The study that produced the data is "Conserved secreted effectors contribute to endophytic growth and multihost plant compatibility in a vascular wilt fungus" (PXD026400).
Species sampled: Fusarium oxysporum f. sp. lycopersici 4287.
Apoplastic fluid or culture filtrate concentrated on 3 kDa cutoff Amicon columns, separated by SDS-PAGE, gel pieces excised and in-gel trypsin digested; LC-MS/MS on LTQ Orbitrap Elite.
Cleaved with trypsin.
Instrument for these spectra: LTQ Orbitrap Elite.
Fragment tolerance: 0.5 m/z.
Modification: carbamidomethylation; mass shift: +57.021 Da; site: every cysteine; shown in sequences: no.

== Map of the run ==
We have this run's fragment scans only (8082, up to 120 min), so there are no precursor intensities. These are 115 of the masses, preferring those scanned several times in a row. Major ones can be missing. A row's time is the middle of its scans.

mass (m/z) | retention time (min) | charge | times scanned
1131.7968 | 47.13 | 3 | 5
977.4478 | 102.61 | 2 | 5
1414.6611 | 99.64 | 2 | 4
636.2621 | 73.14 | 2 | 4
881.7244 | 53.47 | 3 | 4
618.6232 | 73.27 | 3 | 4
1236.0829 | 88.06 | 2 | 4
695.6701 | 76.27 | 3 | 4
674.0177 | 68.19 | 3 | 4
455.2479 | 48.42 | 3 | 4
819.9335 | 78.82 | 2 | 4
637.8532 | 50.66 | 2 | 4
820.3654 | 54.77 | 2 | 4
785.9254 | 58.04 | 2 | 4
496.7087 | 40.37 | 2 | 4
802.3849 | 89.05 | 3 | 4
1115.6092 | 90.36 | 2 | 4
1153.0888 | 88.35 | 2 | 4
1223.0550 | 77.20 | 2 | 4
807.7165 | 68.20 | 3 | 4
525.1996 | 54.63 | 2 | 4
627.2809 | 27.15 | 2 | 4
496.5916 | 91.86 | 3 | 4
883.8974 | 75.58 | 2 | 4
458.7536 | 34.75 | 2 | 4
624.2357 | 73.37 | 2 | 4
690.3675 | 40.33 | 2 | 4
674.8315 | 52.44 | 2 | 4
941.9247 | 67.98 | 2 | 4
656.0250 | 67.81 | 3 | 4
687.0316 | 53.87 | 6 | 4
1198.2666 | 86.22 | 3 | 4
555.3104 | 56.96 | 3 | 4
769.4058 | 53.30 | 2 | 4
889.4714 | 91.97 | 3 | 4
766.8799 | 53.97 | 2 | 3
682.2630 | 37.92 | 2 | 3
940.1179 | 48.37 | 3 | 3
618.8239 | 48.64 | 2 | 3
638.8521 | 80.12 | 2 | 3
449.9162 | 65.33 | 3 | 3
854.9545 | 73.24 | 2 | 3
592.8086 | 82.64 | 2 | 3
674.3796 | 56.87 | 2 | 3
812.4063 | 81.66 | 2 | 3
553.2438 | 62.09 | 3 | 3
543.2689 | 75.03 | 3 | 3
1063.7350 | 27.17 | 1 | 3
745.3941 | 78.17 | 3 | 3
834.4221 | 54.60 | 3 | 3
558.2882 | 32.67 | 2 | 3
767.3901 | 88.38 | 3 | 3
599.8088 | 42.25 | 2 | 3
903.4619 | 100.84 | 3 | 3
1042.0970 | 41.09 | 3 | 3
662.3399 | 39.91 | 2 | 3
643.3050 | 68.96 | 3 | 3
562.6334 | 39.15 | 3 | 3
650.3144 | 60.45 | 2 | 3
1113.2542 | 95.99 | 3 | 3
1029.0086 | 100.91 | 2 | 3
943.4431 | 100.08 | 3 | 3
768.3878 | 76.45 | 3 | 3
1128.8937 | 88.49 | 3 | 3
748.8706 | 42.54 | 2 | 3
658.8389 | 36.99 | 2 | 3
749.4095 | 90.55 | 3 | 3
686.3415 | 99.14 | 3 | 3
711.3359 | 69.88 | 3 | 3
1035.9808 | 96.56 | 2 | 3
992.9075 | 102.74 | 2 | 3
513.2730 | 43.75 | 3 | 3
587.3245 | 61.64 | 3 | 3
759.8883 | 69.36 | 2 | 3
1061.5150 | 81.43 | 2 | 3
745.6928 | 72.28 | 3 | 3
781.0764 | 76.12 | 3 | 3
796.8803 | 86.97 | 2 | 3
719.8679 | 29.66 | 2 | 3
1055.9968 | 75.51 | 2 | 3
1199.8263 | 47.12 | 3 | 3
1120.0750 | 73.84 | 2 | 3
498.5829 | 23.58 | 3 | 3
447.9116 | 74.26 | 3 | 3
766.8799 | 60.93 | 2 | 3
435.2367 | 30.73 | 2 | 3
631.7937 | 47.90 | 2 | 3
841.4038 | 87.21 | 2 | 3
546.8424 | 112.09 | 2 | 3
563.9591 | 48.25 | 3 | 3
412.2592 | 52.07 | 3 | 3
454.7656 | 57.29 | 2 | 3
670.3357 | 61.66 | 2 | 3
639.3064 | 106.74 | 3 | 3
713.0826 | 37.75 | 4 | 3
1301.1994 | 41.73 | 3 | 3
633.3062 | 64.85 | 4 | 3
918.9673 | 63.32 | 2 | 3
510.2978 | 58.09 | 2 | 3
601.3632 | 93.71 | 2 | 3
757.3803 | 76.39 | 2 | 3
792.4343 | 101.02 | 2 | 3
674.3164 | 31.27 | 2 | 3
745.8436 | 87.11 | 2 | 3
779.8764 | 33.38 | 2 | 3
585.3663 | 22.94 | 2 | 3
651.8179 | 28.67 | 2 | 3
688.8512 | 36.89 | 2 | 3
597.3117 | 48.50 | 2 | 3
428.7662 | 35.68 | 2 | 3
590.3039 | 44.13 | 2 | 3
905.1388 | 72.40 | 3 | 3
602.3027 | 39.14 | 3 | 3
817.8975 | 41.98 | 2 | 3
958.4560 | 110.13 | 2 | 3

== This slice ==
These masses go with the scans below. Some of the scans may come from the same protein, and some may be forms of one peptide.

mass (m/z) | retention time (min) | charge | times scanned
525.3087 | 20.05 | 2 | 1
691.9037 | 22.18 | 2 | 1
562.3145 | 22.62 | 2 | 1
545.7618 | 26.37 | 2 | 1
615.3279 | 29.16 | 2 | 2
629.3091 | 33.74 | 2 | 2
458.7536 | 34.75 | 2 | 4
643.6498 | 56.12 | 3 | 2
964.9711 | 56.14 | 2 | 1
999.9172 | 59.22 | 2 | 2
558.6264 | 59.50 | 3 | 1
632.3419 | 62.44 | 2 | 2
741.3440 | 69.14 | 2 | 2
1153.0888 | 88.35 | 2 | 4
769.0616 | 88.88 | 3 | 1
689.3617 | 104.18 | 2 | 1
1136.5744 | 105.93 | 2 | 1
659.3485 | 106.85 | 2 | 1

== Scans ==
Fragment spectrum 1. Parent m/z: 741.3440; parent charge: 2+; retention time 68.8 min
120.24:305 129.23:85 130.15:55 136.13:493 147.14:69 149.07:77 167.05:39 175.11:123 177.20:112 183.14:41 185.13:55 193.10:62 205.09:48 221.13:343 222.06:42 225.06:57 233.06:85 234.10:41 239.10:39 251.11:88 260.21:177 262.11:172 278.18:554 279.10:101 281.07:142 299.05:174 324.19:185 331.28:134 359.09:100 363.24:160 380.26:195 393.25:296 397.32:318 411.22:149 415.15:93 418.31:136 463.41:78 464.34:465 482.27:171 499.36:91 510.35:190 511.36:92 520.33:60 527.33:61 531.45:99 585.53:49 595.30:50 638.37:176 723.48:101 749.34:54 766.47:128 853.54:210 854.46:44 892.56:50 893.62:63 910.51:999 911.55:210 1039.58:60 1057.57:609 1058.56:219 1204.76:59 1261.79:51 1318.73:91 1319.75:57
Match: YGGFFGSQQFTSR
Confidence in the match: 0.99
Other candidates: none
Source protein: Rhodanese domain-containing protein (FOXG_17741, A0A0J9UG34)
Marked peaks: imm F 120.24, y1 175.11, a2 193.10, b2 221.13, b3-H2O 260.21, y2 262.11, b3 278.18, y3 363.24, a4 397.32, y7-H2O²⁺ 418.31, y4 510.35, y9-H2O²⁺ 520.33, y5 638.37, y6-NH3 749.34, y6 766.47, y7 853.54, y7 iso1 854.46, y8-H2O 892.56, y8 910.51, y8 iso1 911.55, y9-H2O 1039.58, y9 1057.57, y9 iso1 1058.56, y10 1204.76, y11 1261.79, y12 1318.73, y12 iso1 1319.75

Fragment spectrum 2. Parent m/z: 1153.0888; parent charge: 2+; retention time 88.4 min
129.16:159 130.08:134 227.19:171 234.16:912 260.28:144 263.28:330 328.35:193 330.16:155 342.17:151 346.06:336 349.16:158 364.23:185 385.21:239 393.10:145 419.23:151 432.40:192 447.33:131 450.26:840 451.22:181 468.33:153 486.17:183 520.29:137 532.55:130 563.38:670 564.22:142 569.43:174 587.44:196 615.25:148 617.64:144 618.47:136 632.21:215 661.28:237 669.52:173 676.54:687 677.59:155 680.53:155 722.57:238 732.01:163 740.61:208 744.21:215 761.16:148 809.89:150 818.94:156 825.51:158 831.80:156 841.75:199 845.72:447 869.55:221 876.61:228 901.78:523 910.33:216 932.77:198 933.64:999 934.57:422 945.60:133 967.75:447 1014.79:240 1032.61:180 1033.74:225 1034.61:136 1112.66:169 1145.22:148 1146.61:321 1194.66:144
Match: VGIDM(ox)TAGGNVQNVGSILLTDSK
Confidence in the match: 0.99
Other candidates: none
Source protein: Rhodanese domain-containing protein (FOXG_17741, A0A0J9UG34)
Marked peaks: a2 or y1-H2O 129.16, y2 234.16, y3 349.16, b4 385.21, y4 450.26, y4 iso1 451.22, b5 532.55, y5 563.38, y5 iso1 564.22, b6-H2O 615.25, y6 676.54, y6 iso1 677.59, y8 876.61, y9 933.64, y9 iso1 934.57, y10 1032.61, y11 1146.61

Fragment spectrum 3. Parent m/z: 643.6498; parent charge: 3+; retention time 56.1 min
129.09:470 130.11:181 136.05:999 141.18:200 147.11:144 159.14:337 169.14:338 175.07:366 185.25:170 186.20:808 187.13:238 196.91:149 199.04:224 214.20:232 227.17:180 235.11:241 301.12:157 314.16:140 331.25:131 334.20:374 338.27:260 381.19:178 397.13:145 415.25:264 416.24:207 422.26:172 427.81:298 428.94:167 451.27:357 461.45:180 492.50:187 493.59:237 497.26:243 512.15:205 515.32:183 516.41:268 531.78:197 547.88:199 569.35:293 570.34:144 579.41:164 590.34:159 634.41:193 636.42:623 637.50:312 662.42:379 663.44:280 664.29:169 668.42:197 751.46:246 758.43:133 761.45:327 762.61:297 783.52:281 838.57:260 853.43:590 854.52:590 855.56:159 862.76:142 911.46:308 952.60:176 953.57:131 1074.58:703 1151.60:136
Match: KGDTLFVTDNSDGQLYR
Confidence in the match: 0.99
Other candidates: none
Source protein: Trichothecene biosynthesis protein (FOXG_10792, A0A0J9VIP8)
Marked peaks: imm Y 136.05, b2-NH3 169.14, y1 175.07, b2 186.20, b3 301.12, y2 338.27, b7²⁺ 381.19, y3 451.27, b5-H2O 497.26, b5 515.32, y4 579.41, y11²⁺ or a6 634.41, y5 636.42, y5 iso1 637.50, b6 662.42, y6 751.46, b7 761.45, y7 838.57, y8 952.60, y8 iso1 953.57, y10-NH3 1151.60

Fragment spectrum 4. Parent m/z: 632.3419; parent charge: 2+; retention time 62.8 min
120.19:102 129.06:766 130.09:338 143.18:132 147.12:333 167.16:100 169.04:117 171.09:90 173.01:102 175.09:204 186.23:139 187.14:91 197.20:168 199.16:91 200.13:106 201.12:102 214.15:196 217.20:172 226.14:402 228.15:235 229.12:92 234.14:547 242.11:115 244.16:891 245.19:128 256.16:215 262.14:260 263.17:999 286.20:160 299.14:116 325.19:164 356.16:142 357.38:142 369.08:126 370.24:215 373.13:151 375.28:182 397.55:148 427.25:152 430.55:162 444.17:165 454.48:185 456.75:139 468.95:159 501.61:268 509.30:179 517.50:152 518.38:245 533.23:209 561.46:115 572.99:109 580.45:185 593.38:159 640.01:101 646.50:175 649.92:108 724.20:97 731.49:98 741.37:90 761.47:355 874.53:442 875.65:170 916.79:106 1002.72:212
Match: NFKIDLTGMPK
Confidence in the match: 0.99
Other candidates: none
Source protein: Rhodanese domain-containing protein (FOXG_17741, A0A0J9UG34)
Marked peaks: imm F 120.19, y1-H2O 129.06, y1 147.12, y2-H2O 226.14, a2 234.14, y2 or b2-H2O 244.16, b2 262.14, y3 375.28, y5 533.23, y6 646.50, b6 731.49, y7 761.47, y8 874.53, y8 iso1 875.65, y9 1002.72

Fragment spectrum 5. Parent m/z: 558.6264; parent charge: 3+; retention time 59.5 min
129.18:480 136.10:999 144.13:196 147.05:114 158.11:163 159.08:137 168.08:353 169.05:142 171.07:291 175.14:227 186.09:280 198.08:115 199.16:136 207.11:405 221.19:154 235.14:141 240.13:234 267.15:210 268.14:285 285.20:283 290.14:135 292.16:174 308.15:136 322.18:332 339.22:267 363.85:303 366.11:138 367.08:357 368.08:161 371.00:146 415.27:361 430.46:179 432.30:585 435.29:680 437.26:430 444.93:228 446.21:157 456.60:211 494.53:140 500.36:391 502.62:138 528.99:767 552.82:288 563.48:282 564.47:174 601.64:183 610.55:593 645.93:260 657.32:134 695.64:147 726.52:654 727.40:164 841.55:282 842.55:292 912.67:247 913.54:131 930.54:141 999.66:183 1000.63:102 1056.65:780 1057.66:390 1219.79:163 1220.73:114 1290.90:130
Match: QGVVAYGSADYKIFR
Confidence in the match: 0.99
Other candidates: none
Source protein: Rhodanese domain-containing protein (FOXG_17741, A0A0J9UG34)
Marked peaks: imm Y 136.10, a2 or y1-NH3 158.11, b2-H2O 168.08, y1 175.14, b2 186.09, b3-H2O 267.15, b3-NH3 268.14, b3 285.20, y2 322.18, y5²⁺ 363.85, y3 435.29, b5-H2O 437.26, y8²⁺ 500.36, y9²⁺ 528.99, prec-H2O³⁺ 552.82, y4 563.48, y10²⁺ 610.55, y11²⁺ 645.93, y12²⁺ 695.64, y5 726.52, y5 iso1 727.40, y6 841.55, y7 912.67, y7 iso1 913.54, b10-H2O 930.54, y8 999.66, y8 iso1 1000.63, y9 1056.65, y9 iso1 1057.66, y10 1219.79, y10 iso1 1220.73

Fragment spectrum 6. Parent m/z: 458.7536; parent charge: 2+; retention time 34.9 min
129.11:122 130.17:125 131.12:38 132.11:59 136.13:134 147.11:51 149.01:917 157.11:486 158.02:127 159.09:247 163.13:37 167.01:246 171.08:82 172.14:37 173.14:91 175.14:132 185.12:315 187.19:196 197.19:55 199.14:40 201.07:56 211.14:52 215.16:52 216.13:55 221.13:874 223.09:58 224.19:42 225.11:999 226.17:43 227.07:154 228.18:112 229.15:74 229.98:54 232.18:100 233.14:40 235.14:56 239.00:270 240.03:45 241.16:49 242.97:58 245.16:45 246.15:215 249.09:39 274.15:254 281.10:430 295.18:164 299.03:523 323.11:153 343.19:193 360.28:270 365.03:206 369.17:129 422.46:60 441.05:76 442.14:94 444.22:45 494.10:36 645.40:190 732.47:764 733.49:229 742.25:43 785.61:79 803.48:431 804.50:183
Match: IASWVQGR
Confidence in the match: 0.95
Other candidates: none
Source protein: Rhodanese domain-containing protein (FOXG_17741, A0A0J9UG34)
Marked peaks: a2 or y1-H2O 157.11, imm W 159.09, y1 175.14, b2 185.12, y2-NH3 215.16, y2 232.18, y3-NH3 343.19, y3 360.28, y5 645.40, y6 732.47, y6 iso1 733.49, y7 803.48, y7 iso1 804.50

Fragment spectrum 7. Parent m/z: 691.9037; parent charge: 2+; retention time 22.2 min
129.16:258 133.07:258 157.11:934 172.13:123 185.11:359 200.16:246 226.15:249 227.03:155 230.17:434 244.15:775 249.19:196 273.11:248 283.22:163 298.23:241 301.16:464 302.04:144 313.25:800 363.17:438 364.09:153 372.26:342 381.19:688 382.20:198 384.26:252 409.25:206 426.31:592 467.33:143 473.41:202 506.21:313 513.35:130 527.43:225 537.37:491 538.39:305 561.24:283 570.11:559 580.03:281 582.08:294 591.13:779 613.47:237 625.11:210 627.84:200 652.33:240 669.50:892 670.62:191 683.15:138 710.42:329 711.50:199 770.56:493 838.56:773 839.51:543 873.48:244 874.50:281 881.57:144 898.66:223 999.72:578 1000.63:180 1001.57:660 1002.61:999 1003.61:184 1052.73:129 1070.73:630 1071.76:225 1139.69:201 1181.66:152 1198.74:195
Match: AIQATQTPVTKPK
Confidence in the match: 0.99
Other candidates: none
Source protein: Rhodanese domain-containing protein (FOXG_17741, A0A0J9UG34)
Marked peaks: y1-H2O 129.16, a2 157.11, b2 185.11, y2-H2O 226.15, y2 244.15, b3 313.25, y3 372.26, b4 384.26, b5-H2O 467.33, y4 473.41, b6 613.47, y6 669.50, y6 iso1 670.62, prec-H2O²⁺ 683.15, y7 770.56, y8-NH3 881.57, y8 898.66, y9 999.72, y9 iso1 1000.63, y10-H2O 1052.73, y10 1070.73, y10 iso1 1071.76, b11 1139.69, y11-NH3 1181.66, y11 1198.74

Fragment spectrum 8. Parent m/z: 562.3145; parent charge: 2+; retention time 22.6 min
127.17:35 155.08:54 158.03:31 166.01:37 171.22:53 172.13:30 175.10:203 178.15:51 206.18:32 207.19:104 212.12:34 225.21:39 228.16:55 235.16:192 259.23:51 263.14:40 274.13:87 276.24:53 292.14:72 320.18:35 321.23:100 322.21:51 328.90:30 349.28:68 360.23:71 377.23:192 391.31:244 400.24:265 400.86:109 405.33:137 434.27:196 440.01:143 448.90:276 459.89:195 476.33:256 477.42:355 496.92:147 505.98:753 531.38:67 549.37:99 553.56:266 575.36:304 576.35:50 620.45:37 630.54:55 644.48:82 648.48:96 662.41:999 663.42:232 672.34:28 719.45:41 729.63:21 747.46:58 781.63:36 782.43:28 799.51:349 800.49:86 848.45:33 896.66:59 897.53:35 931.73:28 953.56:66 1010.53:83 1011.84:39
Match: LGGPHSVVTTR
Confidence in the match: 0.99
Other candidates: none
Source protein: Autophagy-related protein 27 (FOXG_11124, A0A0J9WQN5)
Marked peaks: y1-NH3 158.03, b2 171.22, y1 175.10, b3 228.16, y2-NH3 259.23, y2 276.24, y3-NH3 360.23, y3 377.23, y7-H2O²⁺ 391.31, y7²⁺ 400.24, a5 434.27, y8-H2O²⁺ 440.01, y8²⁺ 448.90, y4 476.33, y9²⁺ 477.42, y10-H2O²⁺ 496.92, y10²⁺ 505.98, b6-H2O 531.38, b6 549.37, prec-H2O²⁺ 553.56, y5 575.36, y5 iso1 576.35, a7 620.45, y6-H2O 644.48, b7 648.48, y6 662.41, y6 iso1 663.42, a8 719.45, b8 747.46, y7 799.51, y7 iso1 800.49, b9 848.45, y8 896.66, y8 iso1 897.53, y9 953.56, y10 1010.53

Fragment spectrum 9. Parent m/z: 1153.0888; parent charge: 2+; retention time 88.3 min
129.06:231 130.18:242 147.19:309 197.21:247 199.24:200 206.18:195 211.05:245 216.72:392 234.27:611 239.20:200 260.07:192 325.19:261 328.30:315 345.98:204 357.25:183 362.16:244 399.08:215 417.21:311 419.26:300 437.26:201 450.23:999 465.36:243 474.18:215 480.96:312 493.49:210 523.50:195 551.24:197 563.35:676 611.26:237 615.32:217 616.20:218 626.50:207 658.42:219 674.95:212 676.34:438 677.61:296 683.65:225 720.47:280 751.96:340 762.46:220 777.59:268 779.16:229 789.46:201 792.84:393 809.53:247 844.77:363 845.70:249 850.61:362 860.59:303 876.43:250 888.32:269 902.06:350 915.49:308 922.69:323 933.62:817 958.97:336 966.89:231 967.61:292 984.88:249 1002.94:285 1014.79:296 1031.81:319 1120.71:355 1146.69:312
The same precursor as scan 2 and at about the same time. Recurring here: scan 2's y2, y4, y5, y6, y8, y9 and y11.
Match: VGIDM(ox)TAGGNVQNVGSILLTDSK
Confidence in the match: 0.90
Other candidates: none
Source protein: Rhodanese domain-containing protein (FOXG_17741, A0A0J9UG34)
Marked peaks: y1-NH3 130.18, y1 147.19, y2 234.27, a4 357.25, y4 450.23, y5 563.35, b6-H2O 615.32, y6-H2O 658.42, y6 676.34, y7 789.46, y8 876.43, b10-NH3 915.49, y9 933.62, y11 1146.69

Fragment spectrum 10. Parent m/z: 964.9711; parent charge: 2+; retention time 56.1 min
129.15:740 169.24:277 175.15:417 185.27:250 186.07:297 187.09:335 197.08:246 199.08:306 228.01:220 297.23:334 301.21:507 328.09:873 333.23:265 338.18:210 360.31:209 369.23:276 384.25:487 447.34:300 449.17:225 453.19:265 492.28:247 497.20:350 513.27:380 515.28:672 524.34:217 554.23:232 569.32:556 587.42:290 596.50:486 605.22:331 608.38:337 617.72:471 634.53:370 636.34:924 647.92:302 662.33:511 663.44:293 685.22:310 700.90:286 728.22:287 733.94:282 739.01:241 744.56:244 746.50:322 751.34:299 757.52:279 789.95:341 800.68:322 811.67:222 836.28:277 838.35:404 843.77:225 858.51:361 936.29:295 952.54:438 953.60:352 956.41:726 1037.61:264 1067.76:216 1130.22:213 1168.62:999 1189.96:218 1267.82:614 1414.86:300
Same neutral mass as scan 3, in a different charge state and at about the same time. Shared peaks include that scan's b5, b6, y1, y2, y5, y6, y7 and y8.
Match: KGDTLFVTDNSDGQLYR
Confidence in the match: 0.99
Other candidates: none
Source protein: Trichothecene biosynthesis protein (FOXG_10792, A0A0J9VIP8)
Marked peaks: b2-NH3 169.24, y1 175.15, b2 186.07, b3 301.21, y2 338.18, b4-H2O 384.25, b5-H2O 497.20, b5 515.28, y11²⁺ 634.53, y5 636.34, b6 662.33, b6 iso1 663.44, b7-NH3 744.56, y6 751.34, y7 838.35, y8 952.54, prec-H2O²⁺ 956.41, y10 1168.62, y11 1267.82, y12 1414.86

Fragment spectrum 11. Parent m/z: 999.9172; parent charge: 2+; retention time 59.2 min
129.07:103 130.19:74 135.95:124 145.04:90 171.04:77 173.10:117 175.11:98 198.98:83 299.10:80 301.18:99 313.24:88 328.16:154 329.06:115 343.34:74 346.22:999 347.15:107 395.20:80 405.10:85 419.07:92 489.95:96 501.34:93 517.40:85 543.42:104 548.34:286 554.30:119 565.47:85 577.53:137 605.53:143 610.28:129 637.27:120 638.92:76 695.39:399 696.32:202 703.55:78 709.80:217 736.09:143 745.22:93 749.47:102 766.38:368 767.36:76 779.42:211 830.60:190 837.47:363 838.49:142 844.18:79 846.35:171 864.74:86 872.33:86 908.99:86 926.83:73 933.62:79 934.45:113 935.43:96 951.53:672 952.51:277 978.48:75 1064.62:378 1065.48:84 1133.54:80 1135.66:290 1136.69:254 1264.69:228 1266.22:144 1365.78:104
Match: GDGSSDDTEAINAAFSDGNR
Confidence in the match: 0.99
Other candidates: none
Source protein: Rhodanese domain-containing protein (FOXG_17741, A0A0J9UG34)
Marked peaks: b2 173.10, y1 175.11, b4-H2O 299.10, y3 346.22, b6-H2O 501.34, y5 548.34, y6 695.39, y6 iso1 696.32, y7-NH3 749.47, y7 766.38, y7 iso1 767.36, y8 837.47, y8 iso1 838.49, b9-H2O 846.35, y9-H2O 933.62, y9-NH3 934.45, b10 935.43, y9 951.53, y9 iso1 952.51, y10 1064.62, y10 iso1 1065.48, y11 1135.66, y11 iso1 1136.69, y12 1264.69, y13 1365.78

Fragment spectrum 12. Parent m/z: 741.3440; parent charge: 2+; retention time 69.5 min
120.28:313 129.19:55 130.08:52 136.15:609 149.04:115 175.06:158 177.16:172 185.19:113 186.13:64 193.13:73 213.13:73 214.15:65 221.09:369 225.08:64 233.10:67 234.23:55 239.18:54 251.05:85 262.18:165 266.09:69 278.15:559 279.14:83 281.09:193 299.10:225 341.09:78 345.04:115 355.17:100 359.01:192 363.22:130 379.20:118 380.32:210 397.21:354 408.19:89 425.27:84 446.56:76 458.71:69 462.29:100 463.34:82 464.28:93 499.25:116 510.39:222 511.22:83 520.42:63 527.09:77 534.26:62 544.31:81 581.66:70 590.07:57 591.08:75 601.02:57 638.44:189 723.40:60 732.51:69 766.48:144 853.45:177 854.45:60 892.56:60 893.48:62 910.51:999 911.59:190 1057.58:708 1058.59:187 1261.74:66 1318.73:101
Same precursor as scan 1. The peaks in common include that scan's y4, y5, y6, y7, y8, y9, y11 and y12.
Match: YGGFFGSQQFTSR
Confidence in the match: 0.99
Other candidates: none
Source protein: Rhodanese domain-containing protein (FOXG_17741, A0A0J9UG34)
Marked peaks: imm F 120.28, y1 175.06, a2 193.13, b2 221.09, y2 262.18, b3 278.15, y3 363.22, a4 397.21, b4-NH3 408.19, b4 425.27, y4 510.39, y4 iso1 511.22, y9-H2O²⁺ 520.42, a5 544.31, y5 638.44, prec-H2O²⁺ 732.51, y6 766.48, y7 853.45, y7 iso1 854.45, y8-H2O 892.56, y8-NH3 893.48, y8 910.51, y8 iso1 911.59, y9 1057.58, y9 iso1 1058.59, y11 1261.74, y12 1318.73

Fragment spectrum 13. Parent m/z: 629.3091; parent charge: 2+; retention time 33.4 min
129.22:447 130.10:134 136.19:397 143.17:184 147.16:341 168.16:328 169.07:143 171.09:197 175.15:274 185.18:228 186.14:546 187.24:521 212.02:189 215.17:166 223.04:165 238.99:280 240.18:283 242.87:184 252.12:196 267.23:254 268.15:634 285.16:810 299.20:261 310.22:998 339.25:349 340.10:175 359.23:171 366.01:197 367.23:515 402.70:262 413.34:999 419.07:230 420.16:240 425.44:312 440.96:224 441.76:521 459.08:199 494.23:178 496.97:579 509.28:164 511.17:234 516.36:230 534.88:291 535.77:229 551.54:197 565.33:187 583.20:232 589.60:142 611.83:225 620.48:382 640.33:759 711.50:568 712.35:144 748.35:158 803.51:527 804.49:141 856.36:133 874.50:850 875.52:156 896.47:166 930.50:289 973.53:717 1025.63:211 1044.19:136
Compared with scan 5, the neutral mass is about 416.25 Da lighter. Recurring here: scan 5's b2 and b3. Shifted by that mass: that scan's y4 to 147.16 (y1 here), y5 to 310.22 (y2 here), y6 to 425.44 (y3 here), y8 to 583.20 (y5 here), y9 to 640.33 (y6 here).
Match: QGVVAYGSADYK
Confidence in the match: 0.99
Other candidates: none
Source protein: Rhodanese domain-containing protein (FOXG_17741, A0A0J9UG34)
Marked peaks: y1-H2O 129.22, imm Y 136.19, y1 147.16, b2-H2O 168.16, b2 186.14, b3-H2O 267.23, b3-NH3 268.15, b3 285.16, y2 310.22, b4-NH3 367.23, y3 425.44, y5-H2O or y11²⁺ 565.33, y5 583.20, prec-H2O²⁺ 620.48, y6 640.33, y7 803.51, y7 iso1 804.49, y8 874.50, y8 iso1 875.52, b10-H2O 930.50, y9 973.53

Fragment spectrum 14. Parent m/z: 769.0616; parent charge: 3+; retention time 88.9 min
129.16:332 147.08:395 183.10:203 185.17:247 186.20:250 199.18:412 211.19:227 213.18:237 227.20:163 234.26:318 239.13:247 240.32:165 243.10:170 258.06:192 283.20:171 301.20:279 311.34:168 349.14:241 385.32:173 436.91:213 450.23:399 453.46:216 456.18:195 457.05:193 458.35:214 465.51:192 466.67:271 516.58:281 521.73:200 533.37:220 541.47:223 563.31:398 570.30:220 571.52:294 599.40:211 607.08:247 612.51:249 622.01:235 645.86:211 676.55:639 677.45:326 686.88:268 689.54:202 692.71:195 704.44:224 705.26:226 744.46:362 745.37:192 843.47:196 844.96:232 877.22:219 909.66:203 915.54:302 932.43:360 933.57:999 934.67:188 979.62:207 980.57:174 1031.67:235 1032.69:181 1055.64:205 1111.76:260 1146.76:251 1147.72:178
Same neutral mass as scan 2, in a different charge state and at about the same time. Recurring here: that scan's b4, y2, y3, y4, y5, y6, y9 and y11.
Match: VGIDM(ox)TAGGNVQNVGSILLTDSK
Confidence in the match: 0.99
Other candidates: none
Source protein: Rhodanese domain-containing protein (FOXG_17741, A0A0J9UG34)
Marked peaks: a2 or y1-H2O 129.16, y1 147.08, y2 234.26, y3 349.14, b4 385.32, y4 450.23, y5 563.31, b12-H2O²⁺ 571.52, y6 676.55, y6 iso1 677.45, b14²⁺ 686.88, b7 704.44, y14²⁺ 744.46, b10 932.43, y9 933.57, y9 iso1 934.67, y11 1146.76, y11 iso1 1147.72

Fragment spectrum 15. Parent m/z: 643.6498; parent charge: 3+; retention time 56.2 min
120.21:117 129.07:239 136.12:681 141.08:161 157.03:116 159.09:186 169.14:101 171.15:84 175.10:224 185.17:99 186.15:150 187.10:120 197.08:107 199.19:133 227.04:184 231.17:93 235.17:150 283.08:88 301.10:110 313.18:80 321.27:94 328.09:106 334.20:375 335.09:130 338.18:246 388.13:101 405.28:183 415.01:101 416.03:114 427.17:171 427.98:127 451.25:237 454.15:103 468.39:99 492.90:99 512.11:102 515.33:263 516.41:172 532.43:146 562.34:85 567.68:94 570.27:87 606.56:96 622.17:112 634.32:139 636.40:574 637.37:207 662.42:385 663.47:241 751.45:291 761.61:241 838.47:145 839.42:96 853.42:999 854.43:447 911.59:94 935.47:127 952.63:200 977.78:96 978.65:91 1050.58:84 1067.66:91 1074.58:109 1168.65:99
The same precursor as scan 3 and at about the same time. The peaks in common include scan 3's b7, y1, y2, y3, y5, y6, y7 and y8.
Match: KGDTLFVTDNSDGQLYR
Confidence in the match: 0.99
Other candidates: none
Source protein: Trichothecene biosynthesis protein (FOXG_10792, A0A0J9VIP8)
Marked peaks: imm F 120.21, imm Y 136.12, b2-NH3 169.14, y1 175.10, b2 186.15, b3 301.10, y2 338.18, y3 451.25, b5 515.33, y4-NH3 562.34, y11²⁺ 634.32, y5 636.40, y5 iso1 637.37, b6 662.42, y6 751.45, b7 761.61, y7 838.47, y7 iso1 839.42, y8-NH3 935.47, y8 952.63, y9 1067.66, y10 1168.65

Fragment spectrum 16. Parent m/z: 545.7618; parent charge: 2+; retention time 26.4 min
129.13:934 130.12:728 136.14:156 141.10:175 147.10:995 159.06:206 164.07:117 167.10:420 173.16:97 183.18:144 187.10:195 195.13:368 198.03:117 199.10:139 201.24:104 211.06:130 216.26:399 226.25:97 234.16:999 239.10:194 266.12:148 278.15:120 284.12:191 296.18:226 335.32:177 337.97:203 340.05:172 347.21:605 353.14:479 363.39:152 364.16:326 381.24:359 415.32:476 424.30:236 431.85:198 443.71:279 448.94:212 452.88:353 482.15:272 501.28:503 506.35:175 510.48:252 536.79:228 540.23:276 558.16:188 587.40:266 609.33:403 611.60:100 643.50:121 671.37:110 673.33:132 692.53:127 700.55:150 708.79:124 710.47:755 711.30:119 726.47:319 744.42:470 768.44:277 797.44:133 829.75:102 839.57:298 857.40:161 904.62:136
Match: ADGHTFDLSK
Confidence in the match: 0.99
Other candidates: none
Source protein: Autophagy-related protein 27 (FOXG_11124, A0A0J9WQN5)
Marked peaks: y1-H2O 129.13, y1 147.10, a2 159.06, b2 187.10, y2 234.16, y3 347.21, a4 353.14, b4 381.24, y7²⁺ 424.30, y8²⁺ 452.88, b5 482.15, y9²⁺ 510.48, prec-H2O²⁺ 536.79, y5 609.33, y6 710.47, y6 iso1 711.30, b7 744.42, b8 857.40

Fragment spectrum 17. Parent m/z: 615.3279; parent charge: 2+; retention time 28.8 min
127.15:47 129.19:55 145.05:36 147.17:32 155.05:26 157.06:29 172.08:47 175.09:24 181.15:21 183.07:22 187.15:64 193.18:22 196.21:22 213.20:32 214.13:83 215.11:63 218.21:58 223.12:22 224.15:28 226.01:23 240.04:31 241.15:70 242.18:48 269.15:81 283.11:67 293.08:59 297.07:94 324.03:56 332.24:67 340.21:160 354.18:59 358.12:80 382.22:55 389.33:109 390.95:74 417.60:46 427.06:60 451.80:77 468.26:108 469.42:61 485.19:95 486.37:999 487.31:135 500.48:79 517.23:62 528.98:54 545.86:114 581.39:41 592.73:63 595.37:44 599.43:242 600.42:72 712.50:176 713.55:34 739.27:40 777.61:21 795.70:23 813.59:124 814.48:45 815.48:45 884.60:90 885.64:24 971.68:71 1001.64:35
Match: GGGSSATILPGNAK
Confidence in the match: 0.99
Other candidates: none
Source protein: Rhodanese domain-containing protein (FOXG_17741, A0A0J9UG34)
Marked peaks: y1-H2O 129.19, y1 147.17, b3 172.08, y2 218.21, b4-H2O 241.15, y3 332.24, y4 389.33, y5-H2O 468.26, y5 486.37, y5 iso1 487.31, y6-H2O 581.39, y6 599.43, y6 iso1 600.42, y7 712.50, y7 iso1 713.55, y8 813.59, y8 iso1 814.48, y9 884.60, y9 iso1 885.64, y10 971.68

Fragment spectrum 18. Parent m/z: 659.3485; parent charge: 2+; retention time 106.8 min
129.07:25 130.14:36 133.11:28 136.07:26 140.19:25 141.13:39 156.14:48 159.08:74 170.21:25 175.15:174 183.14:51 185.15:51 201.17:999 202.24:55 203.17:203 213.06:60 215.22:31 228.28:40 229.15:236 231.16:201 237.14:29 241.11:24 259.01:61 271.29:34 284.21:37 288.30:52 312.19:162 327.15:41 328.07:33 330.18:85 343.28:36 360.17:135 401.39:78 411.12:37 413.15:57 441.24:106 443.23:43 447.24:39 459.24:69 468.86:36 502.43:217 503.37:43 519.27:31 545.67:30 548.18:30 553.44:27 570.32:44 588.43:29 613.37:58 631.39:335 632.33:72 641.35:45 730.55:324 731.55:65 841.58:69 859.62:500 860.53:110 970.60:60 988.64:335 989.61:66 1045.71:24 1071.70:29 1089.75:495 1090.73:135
Match: DITEEVETLLR
Confidence in the match: 0.99
Other candidates: none
Source protein: Trichothecene biosynthesis protein (FOXG_10792, A0A0J9VIP8)
Marked peaks: y1 175.15, a2 201.17, b2 229.15, y2-NH3 271.29, y2 288.30, b3-H2O 312.19, b3 330.18, y3 401.39, b4-H2O 441.24, b4 459.24, y4 502.43, y4 iso1 503.37, b5-H2O 570.32, b5 588.43, y5-H2O 613.37, y5 631.39, y5 iso1 632.33, y6 730.55, y6 iso1 731.55, y7-H2O 841.58, y7 859.62, y7 iso1 860.53, y8-H2O 970.60, y8 988.64, y8 iso1 989.61, y9-H2O 1071.70, y9 1089.75, y9 iso1 1090.73

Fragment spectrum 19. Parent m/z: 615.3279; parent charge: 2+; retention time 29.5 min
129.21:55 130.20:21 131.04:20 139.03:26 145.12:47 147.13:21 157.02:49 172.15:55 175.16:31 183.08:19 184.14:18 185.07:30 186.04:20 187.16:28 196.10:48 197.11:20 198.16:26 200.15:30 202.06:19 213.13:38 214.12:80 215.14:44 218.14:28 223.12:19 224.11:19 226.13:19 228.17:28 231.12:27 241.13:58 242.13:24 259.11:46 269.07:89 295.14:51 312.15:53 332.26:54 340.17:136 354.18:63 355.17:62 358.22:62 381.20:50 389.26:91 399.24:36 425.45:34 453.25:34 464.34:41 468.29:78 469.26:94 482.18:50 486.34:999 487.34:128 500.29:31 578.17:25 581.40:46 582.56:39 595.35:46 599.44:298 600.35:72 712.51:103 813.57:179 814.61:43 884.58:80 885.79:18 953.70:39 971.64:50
The same precursor as scan 17. The peaks in common include that scan's y3, y4, y5, y6, y7, y8, y9 and y10.
Match: GGGSSATILPGNAK
Confidence in the match: 0.99
Other candidates: none
Source protein: Rhodanese domain-containing protein (FOXG_17741, A0A0J9UG34)
Marked peaks: y1-H2O 129.21, y1 147.13, b3 172.15, y2 218.14, a4 231.12, b4-H2O 241.13, b4 259.11, y3 332.26, y4 389.26, b6-H2O 399.24, y5-H2O 468.29, y5-NH3 469.26, y5 486.34, y5 iso1 487.34, b7-H2O 500.29, y6-H2O 581.40, y6 599.44, y6 iso1 600.35, y7 712.51, y8 813.57, y8 iso1 814.61, y9 884.58, y10-H2O 953.70, y10 971.64

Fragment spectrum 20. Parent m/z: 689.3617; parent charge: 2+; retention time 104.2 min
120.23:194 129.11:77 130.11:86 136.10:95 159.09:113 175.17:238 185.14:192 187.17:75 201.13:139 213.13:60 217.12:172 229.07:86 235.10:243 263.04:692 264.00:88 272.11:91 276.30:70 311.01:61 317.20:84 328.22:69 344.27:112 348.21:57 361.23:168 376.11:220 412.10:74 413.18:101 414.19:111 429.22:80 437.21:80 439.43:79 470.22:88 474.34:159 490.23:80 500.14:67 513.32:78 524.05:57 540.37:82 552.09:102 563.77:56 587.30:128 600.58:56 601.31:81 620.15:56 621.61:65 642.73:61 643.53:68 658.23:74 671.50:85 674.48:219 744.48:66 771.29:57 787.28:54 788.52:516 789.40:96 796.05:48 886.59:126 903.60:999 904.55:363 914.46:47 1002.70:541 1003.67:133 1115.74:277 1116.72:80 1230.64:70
Match: FDLVDNSLLWR
Confidence in the match: 0.99
Other candidates: none
Source protein: Trichothecene biosynthesis protein (FOXG_10792, A0A0J9VIP8)
Marked peaks: imm W 159.09, y1 175.17, a2 235.10, b2 263.04, y2-NH3 344.27, a3 348.21, y2 361.23, b3 376.11, y3 474.34, y4 587.30, y5 674.48, y6 788.52, y6 iso1 789.40, b8-H2O or y7-NH3 886.59, y7 903.60, y8 1002.70, y8 iso1 1003.67, y9 1115.74, y9 iso1 1116.72, y10 1230.64

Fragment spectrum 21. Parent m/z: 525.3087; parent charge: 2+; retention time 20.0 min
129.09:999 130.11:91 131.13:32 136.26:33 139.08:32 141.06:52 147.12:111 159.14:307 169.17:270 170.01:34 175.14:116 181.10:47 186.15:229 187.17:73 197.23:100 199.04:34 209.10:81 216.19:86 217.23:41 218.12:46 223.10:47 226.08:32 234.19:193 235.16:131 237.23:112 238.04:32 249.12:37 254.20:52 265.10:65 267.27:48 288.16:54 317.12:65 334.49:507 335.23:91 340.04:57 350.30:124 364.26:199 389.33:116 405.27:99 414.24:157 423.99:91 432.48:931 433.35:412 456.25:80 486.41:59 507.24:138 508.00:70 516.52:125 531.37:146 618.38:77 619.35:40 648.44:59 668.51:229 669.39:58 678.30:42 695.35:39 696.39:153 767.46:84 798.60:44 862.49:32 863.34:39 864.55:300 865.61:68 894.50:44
Match: GKPVHVPTSK
Confidence in the match: 0.99
Other candidates: none
Source protein: Trichothecene biosynthesis protein (FOXG_10792, A0A0J9VIP8)
Marked peaks: y1-H2O 129.09, y1 147.12, b2-NH3 169.17, b2 186.15, y2-H2O 216.19, y2 234.19, y6²⁺ 334.49, y3 335.23, b4-H2O 364.26, y4-H2O 414.24, y4 432.48, prec-H2O²⁺ 516.52, y5 531.37, b6 618.38, b6 iso1 619.35, y6 668.51, y6 iso1 669.39, y7 767.46, b8-H2O 798.60, y8 864.55, y8 iso1 865.61

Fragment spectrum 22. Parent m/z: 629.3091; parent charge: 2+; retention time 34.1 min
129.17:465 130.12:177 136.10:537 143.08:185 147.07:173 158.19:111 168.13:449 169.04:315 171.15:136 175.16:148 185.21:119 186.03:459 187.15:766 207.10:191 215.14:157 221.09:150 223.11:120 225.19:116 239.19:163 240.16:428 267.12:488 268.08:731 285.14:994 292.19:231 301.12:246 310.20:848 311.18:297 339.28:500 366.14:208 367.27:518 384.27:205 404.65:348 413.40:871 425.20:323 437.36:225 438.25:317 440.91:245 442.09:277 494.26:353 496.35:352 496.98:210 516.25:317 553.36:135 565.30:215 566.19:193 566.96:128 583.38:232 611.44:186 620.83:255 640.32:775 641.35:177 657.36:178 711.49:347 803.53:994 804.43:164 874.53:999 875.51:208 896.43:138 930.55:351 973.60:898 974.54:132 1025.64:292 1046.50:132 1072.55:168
The same precursor as scan 13. Recurring here: that scan's y1, y2, y3, y5, y6, y7, y8 and y9.
Match: QGVVAYGSADYK
Confidence in the match: 0.99
Other candidates: none
Source protein: Rhodanese domain-containing protein (FOXG_17741, A0A0J9UG34)
Marked peaks: y1-H2O 129.17, imm Y 136.10, y1 147.07, a2 158.19, b2-H2O 168.13, b2 186.03, b3-H2O 267.12, b3-NH3 268.08, b3 285.14, y2-H2O 292.19, y2 310.20, b4-H2O 366.14, b4-NH3 367.27, b4 384.27, y3 425.20, b5-H2O 437.36, y4 496.35, y5-H2O or y11²⁺ 565.30, y5 583.38, y6 640.32, y6 iso1 641.35, b7-H2O 657.36, y7 803.53, y7 iso1 804.43, y8 874.53, y8 iso1 875.51, y9 973.60, y9 iso1 974.54, y10 1072.55

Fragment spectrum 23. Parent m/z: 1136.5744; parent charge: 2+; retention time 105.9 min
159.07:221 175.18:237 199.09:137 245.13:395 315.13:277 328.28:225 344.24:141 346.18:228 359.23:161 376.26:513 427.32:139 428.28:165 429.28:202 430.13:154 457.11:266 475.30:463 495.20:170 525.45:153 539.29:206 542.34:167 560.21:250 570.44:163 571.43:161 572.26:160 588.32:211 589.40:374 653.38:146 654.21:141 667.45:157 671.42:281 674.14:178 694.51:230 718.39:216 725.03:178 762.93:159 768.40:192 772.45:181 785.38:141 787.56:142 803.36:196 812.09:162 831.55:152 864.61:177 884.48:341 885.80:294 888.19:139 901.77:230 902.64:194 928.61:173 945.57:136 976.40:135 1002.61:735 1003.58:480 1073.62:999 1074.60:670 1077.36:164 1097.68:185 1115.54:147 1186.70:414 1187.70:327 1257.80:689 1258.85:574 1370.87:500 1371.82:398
Match: ETDEITNVIAIAGNLENVGGSR
Confidence in the match: 0.99
Other candidates: none
Source protein: Autophagy-related protein 27 (FOXG_11124, A0A0J9WQN5)
Marked peaks: y1 175.18, b3-H2O 328.28, b3 346.18, y4-NH3 359.23, y4 376.26, y5 or b4 475.30, b5 588.32, y6 589.40, b6-H2O 671.42, y7 718.39, b7-H2O 785.38, b7 803.36, y8 831.55, b8-H2O 884.48, y9-NH3 928.61, y9 945.57, y10 1002.61, y10 iso1 1003.58, y11 1073.62, y11 iso1 1074.60, y12 1186.70, y12 iso1 1187.70, y13 1257.80, y13 iso1 1258.85, y14 1370.87, y14 iso1 1371.82

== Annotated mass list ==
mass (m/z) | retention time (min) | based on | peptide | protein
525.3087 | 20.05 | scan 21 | GKPVHVPTSK | Trichothecene biosynthesis protein (A0A0J9VIP8)
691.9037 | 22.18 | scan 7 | AIQATQTPVTKPK | Rhodanese domain-containing protein (A0A0J9UG34)
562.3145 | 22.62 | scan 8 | LGGPHSVVTTR | Autophagy-related protein 27 (A0A0J9WQN5)
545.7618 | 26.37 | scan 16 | ADGHTFDLSK | Autophagy-related protein 27 (A0A0J9WQN5)
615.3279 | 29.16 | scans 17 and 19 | GGGSSATILPGNAK | Rhodanese domain-containing protein (A0A0J9UG34)
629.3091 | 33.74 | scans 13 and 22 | QGVVAYGSADYK | Rhodanese domain-containing protein (A0A0J9UG34)
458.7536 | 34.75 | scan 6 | IASWVQGR | Rhodanese domain-containing protein (A0A0J9UG34)
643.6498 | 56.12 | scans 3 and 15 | KGDTLFVTDNSDGQLYR | Trichothecene biosynthesis protein (A0A0J9VIP8)
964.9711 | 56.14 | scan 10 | KGDTLFVTDNSDGQLYR | Trichothecene biosynthesis protein (A0A0J9VIP8)
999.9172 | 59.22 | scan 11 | GDGSSDDTEAINAAFSDGNR | Rhodanese domain-containing protein (A0A0J9UG34)
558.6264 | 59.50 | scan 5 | QGVVAYGSADYKIFR | Rhodanese domain-containing protein (A0A0J9UG34)
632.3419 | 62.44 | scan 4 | NFKIDLTGMPK | Rhodanese domain-containing protein (A0A0J9UG34)
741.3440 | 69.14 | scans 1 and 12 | YGGFFGSQQFTSR | Rhodanese domain-containing protein (A0A0J9UG34)
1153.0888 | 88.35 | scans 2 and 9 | VGIDM(ox)TAGGNVQNVGSILLTDSK | Rhodanese domain-containing protein (A0A0J9UG34)
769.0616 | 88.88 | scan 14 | VGIDM(ox)TAGGNVQNVGSILLTDSK | Rhodanese domain-containing protein (A0A0J9UG34)
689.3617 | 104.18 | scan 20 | FDLVDNSLLWR | Trichothecene biosynthesis protein (A0A0J9VIP8)
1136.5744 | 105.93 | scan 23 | ETDEITNVIAIAGNLENVGGSR | Autophagy-related protein 27 (A0A0J9WQN5)
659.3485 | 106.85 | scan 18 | DITEEVETLLR | Trichothecene biosynthesis protein (A0A0J9VIP8)

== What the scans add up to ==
- Scans 1, 2, 4, 5, 6, 7, 9, 11, 12, 13, 14, 17, 19 and 22: 9 peptides of Rhodanese domain-containing protein (FOXG_17741, A0A0J9UG34). These scans cover residues 146-160, 169-188, 271-281, 337-349, 380-402, 442-463 and 472-484 of its 877 residues.
- Scans 3, 10, 15, 18, 20 and 21: 4 peptides of Trichothecene biosynthesis protein (FOXG_10792, A0A0J9VIP8). These scans cover residues 128-138, 205-221, 229-238 and 336-346 of its 347 residues.
- Scans 8, 16 and 23: 3 peptides of Autophagy-related protein 27 (FOXG_11124, A0A0J9WQN5). These scans cover residues 31-51 and 102-123 of its 340 residues.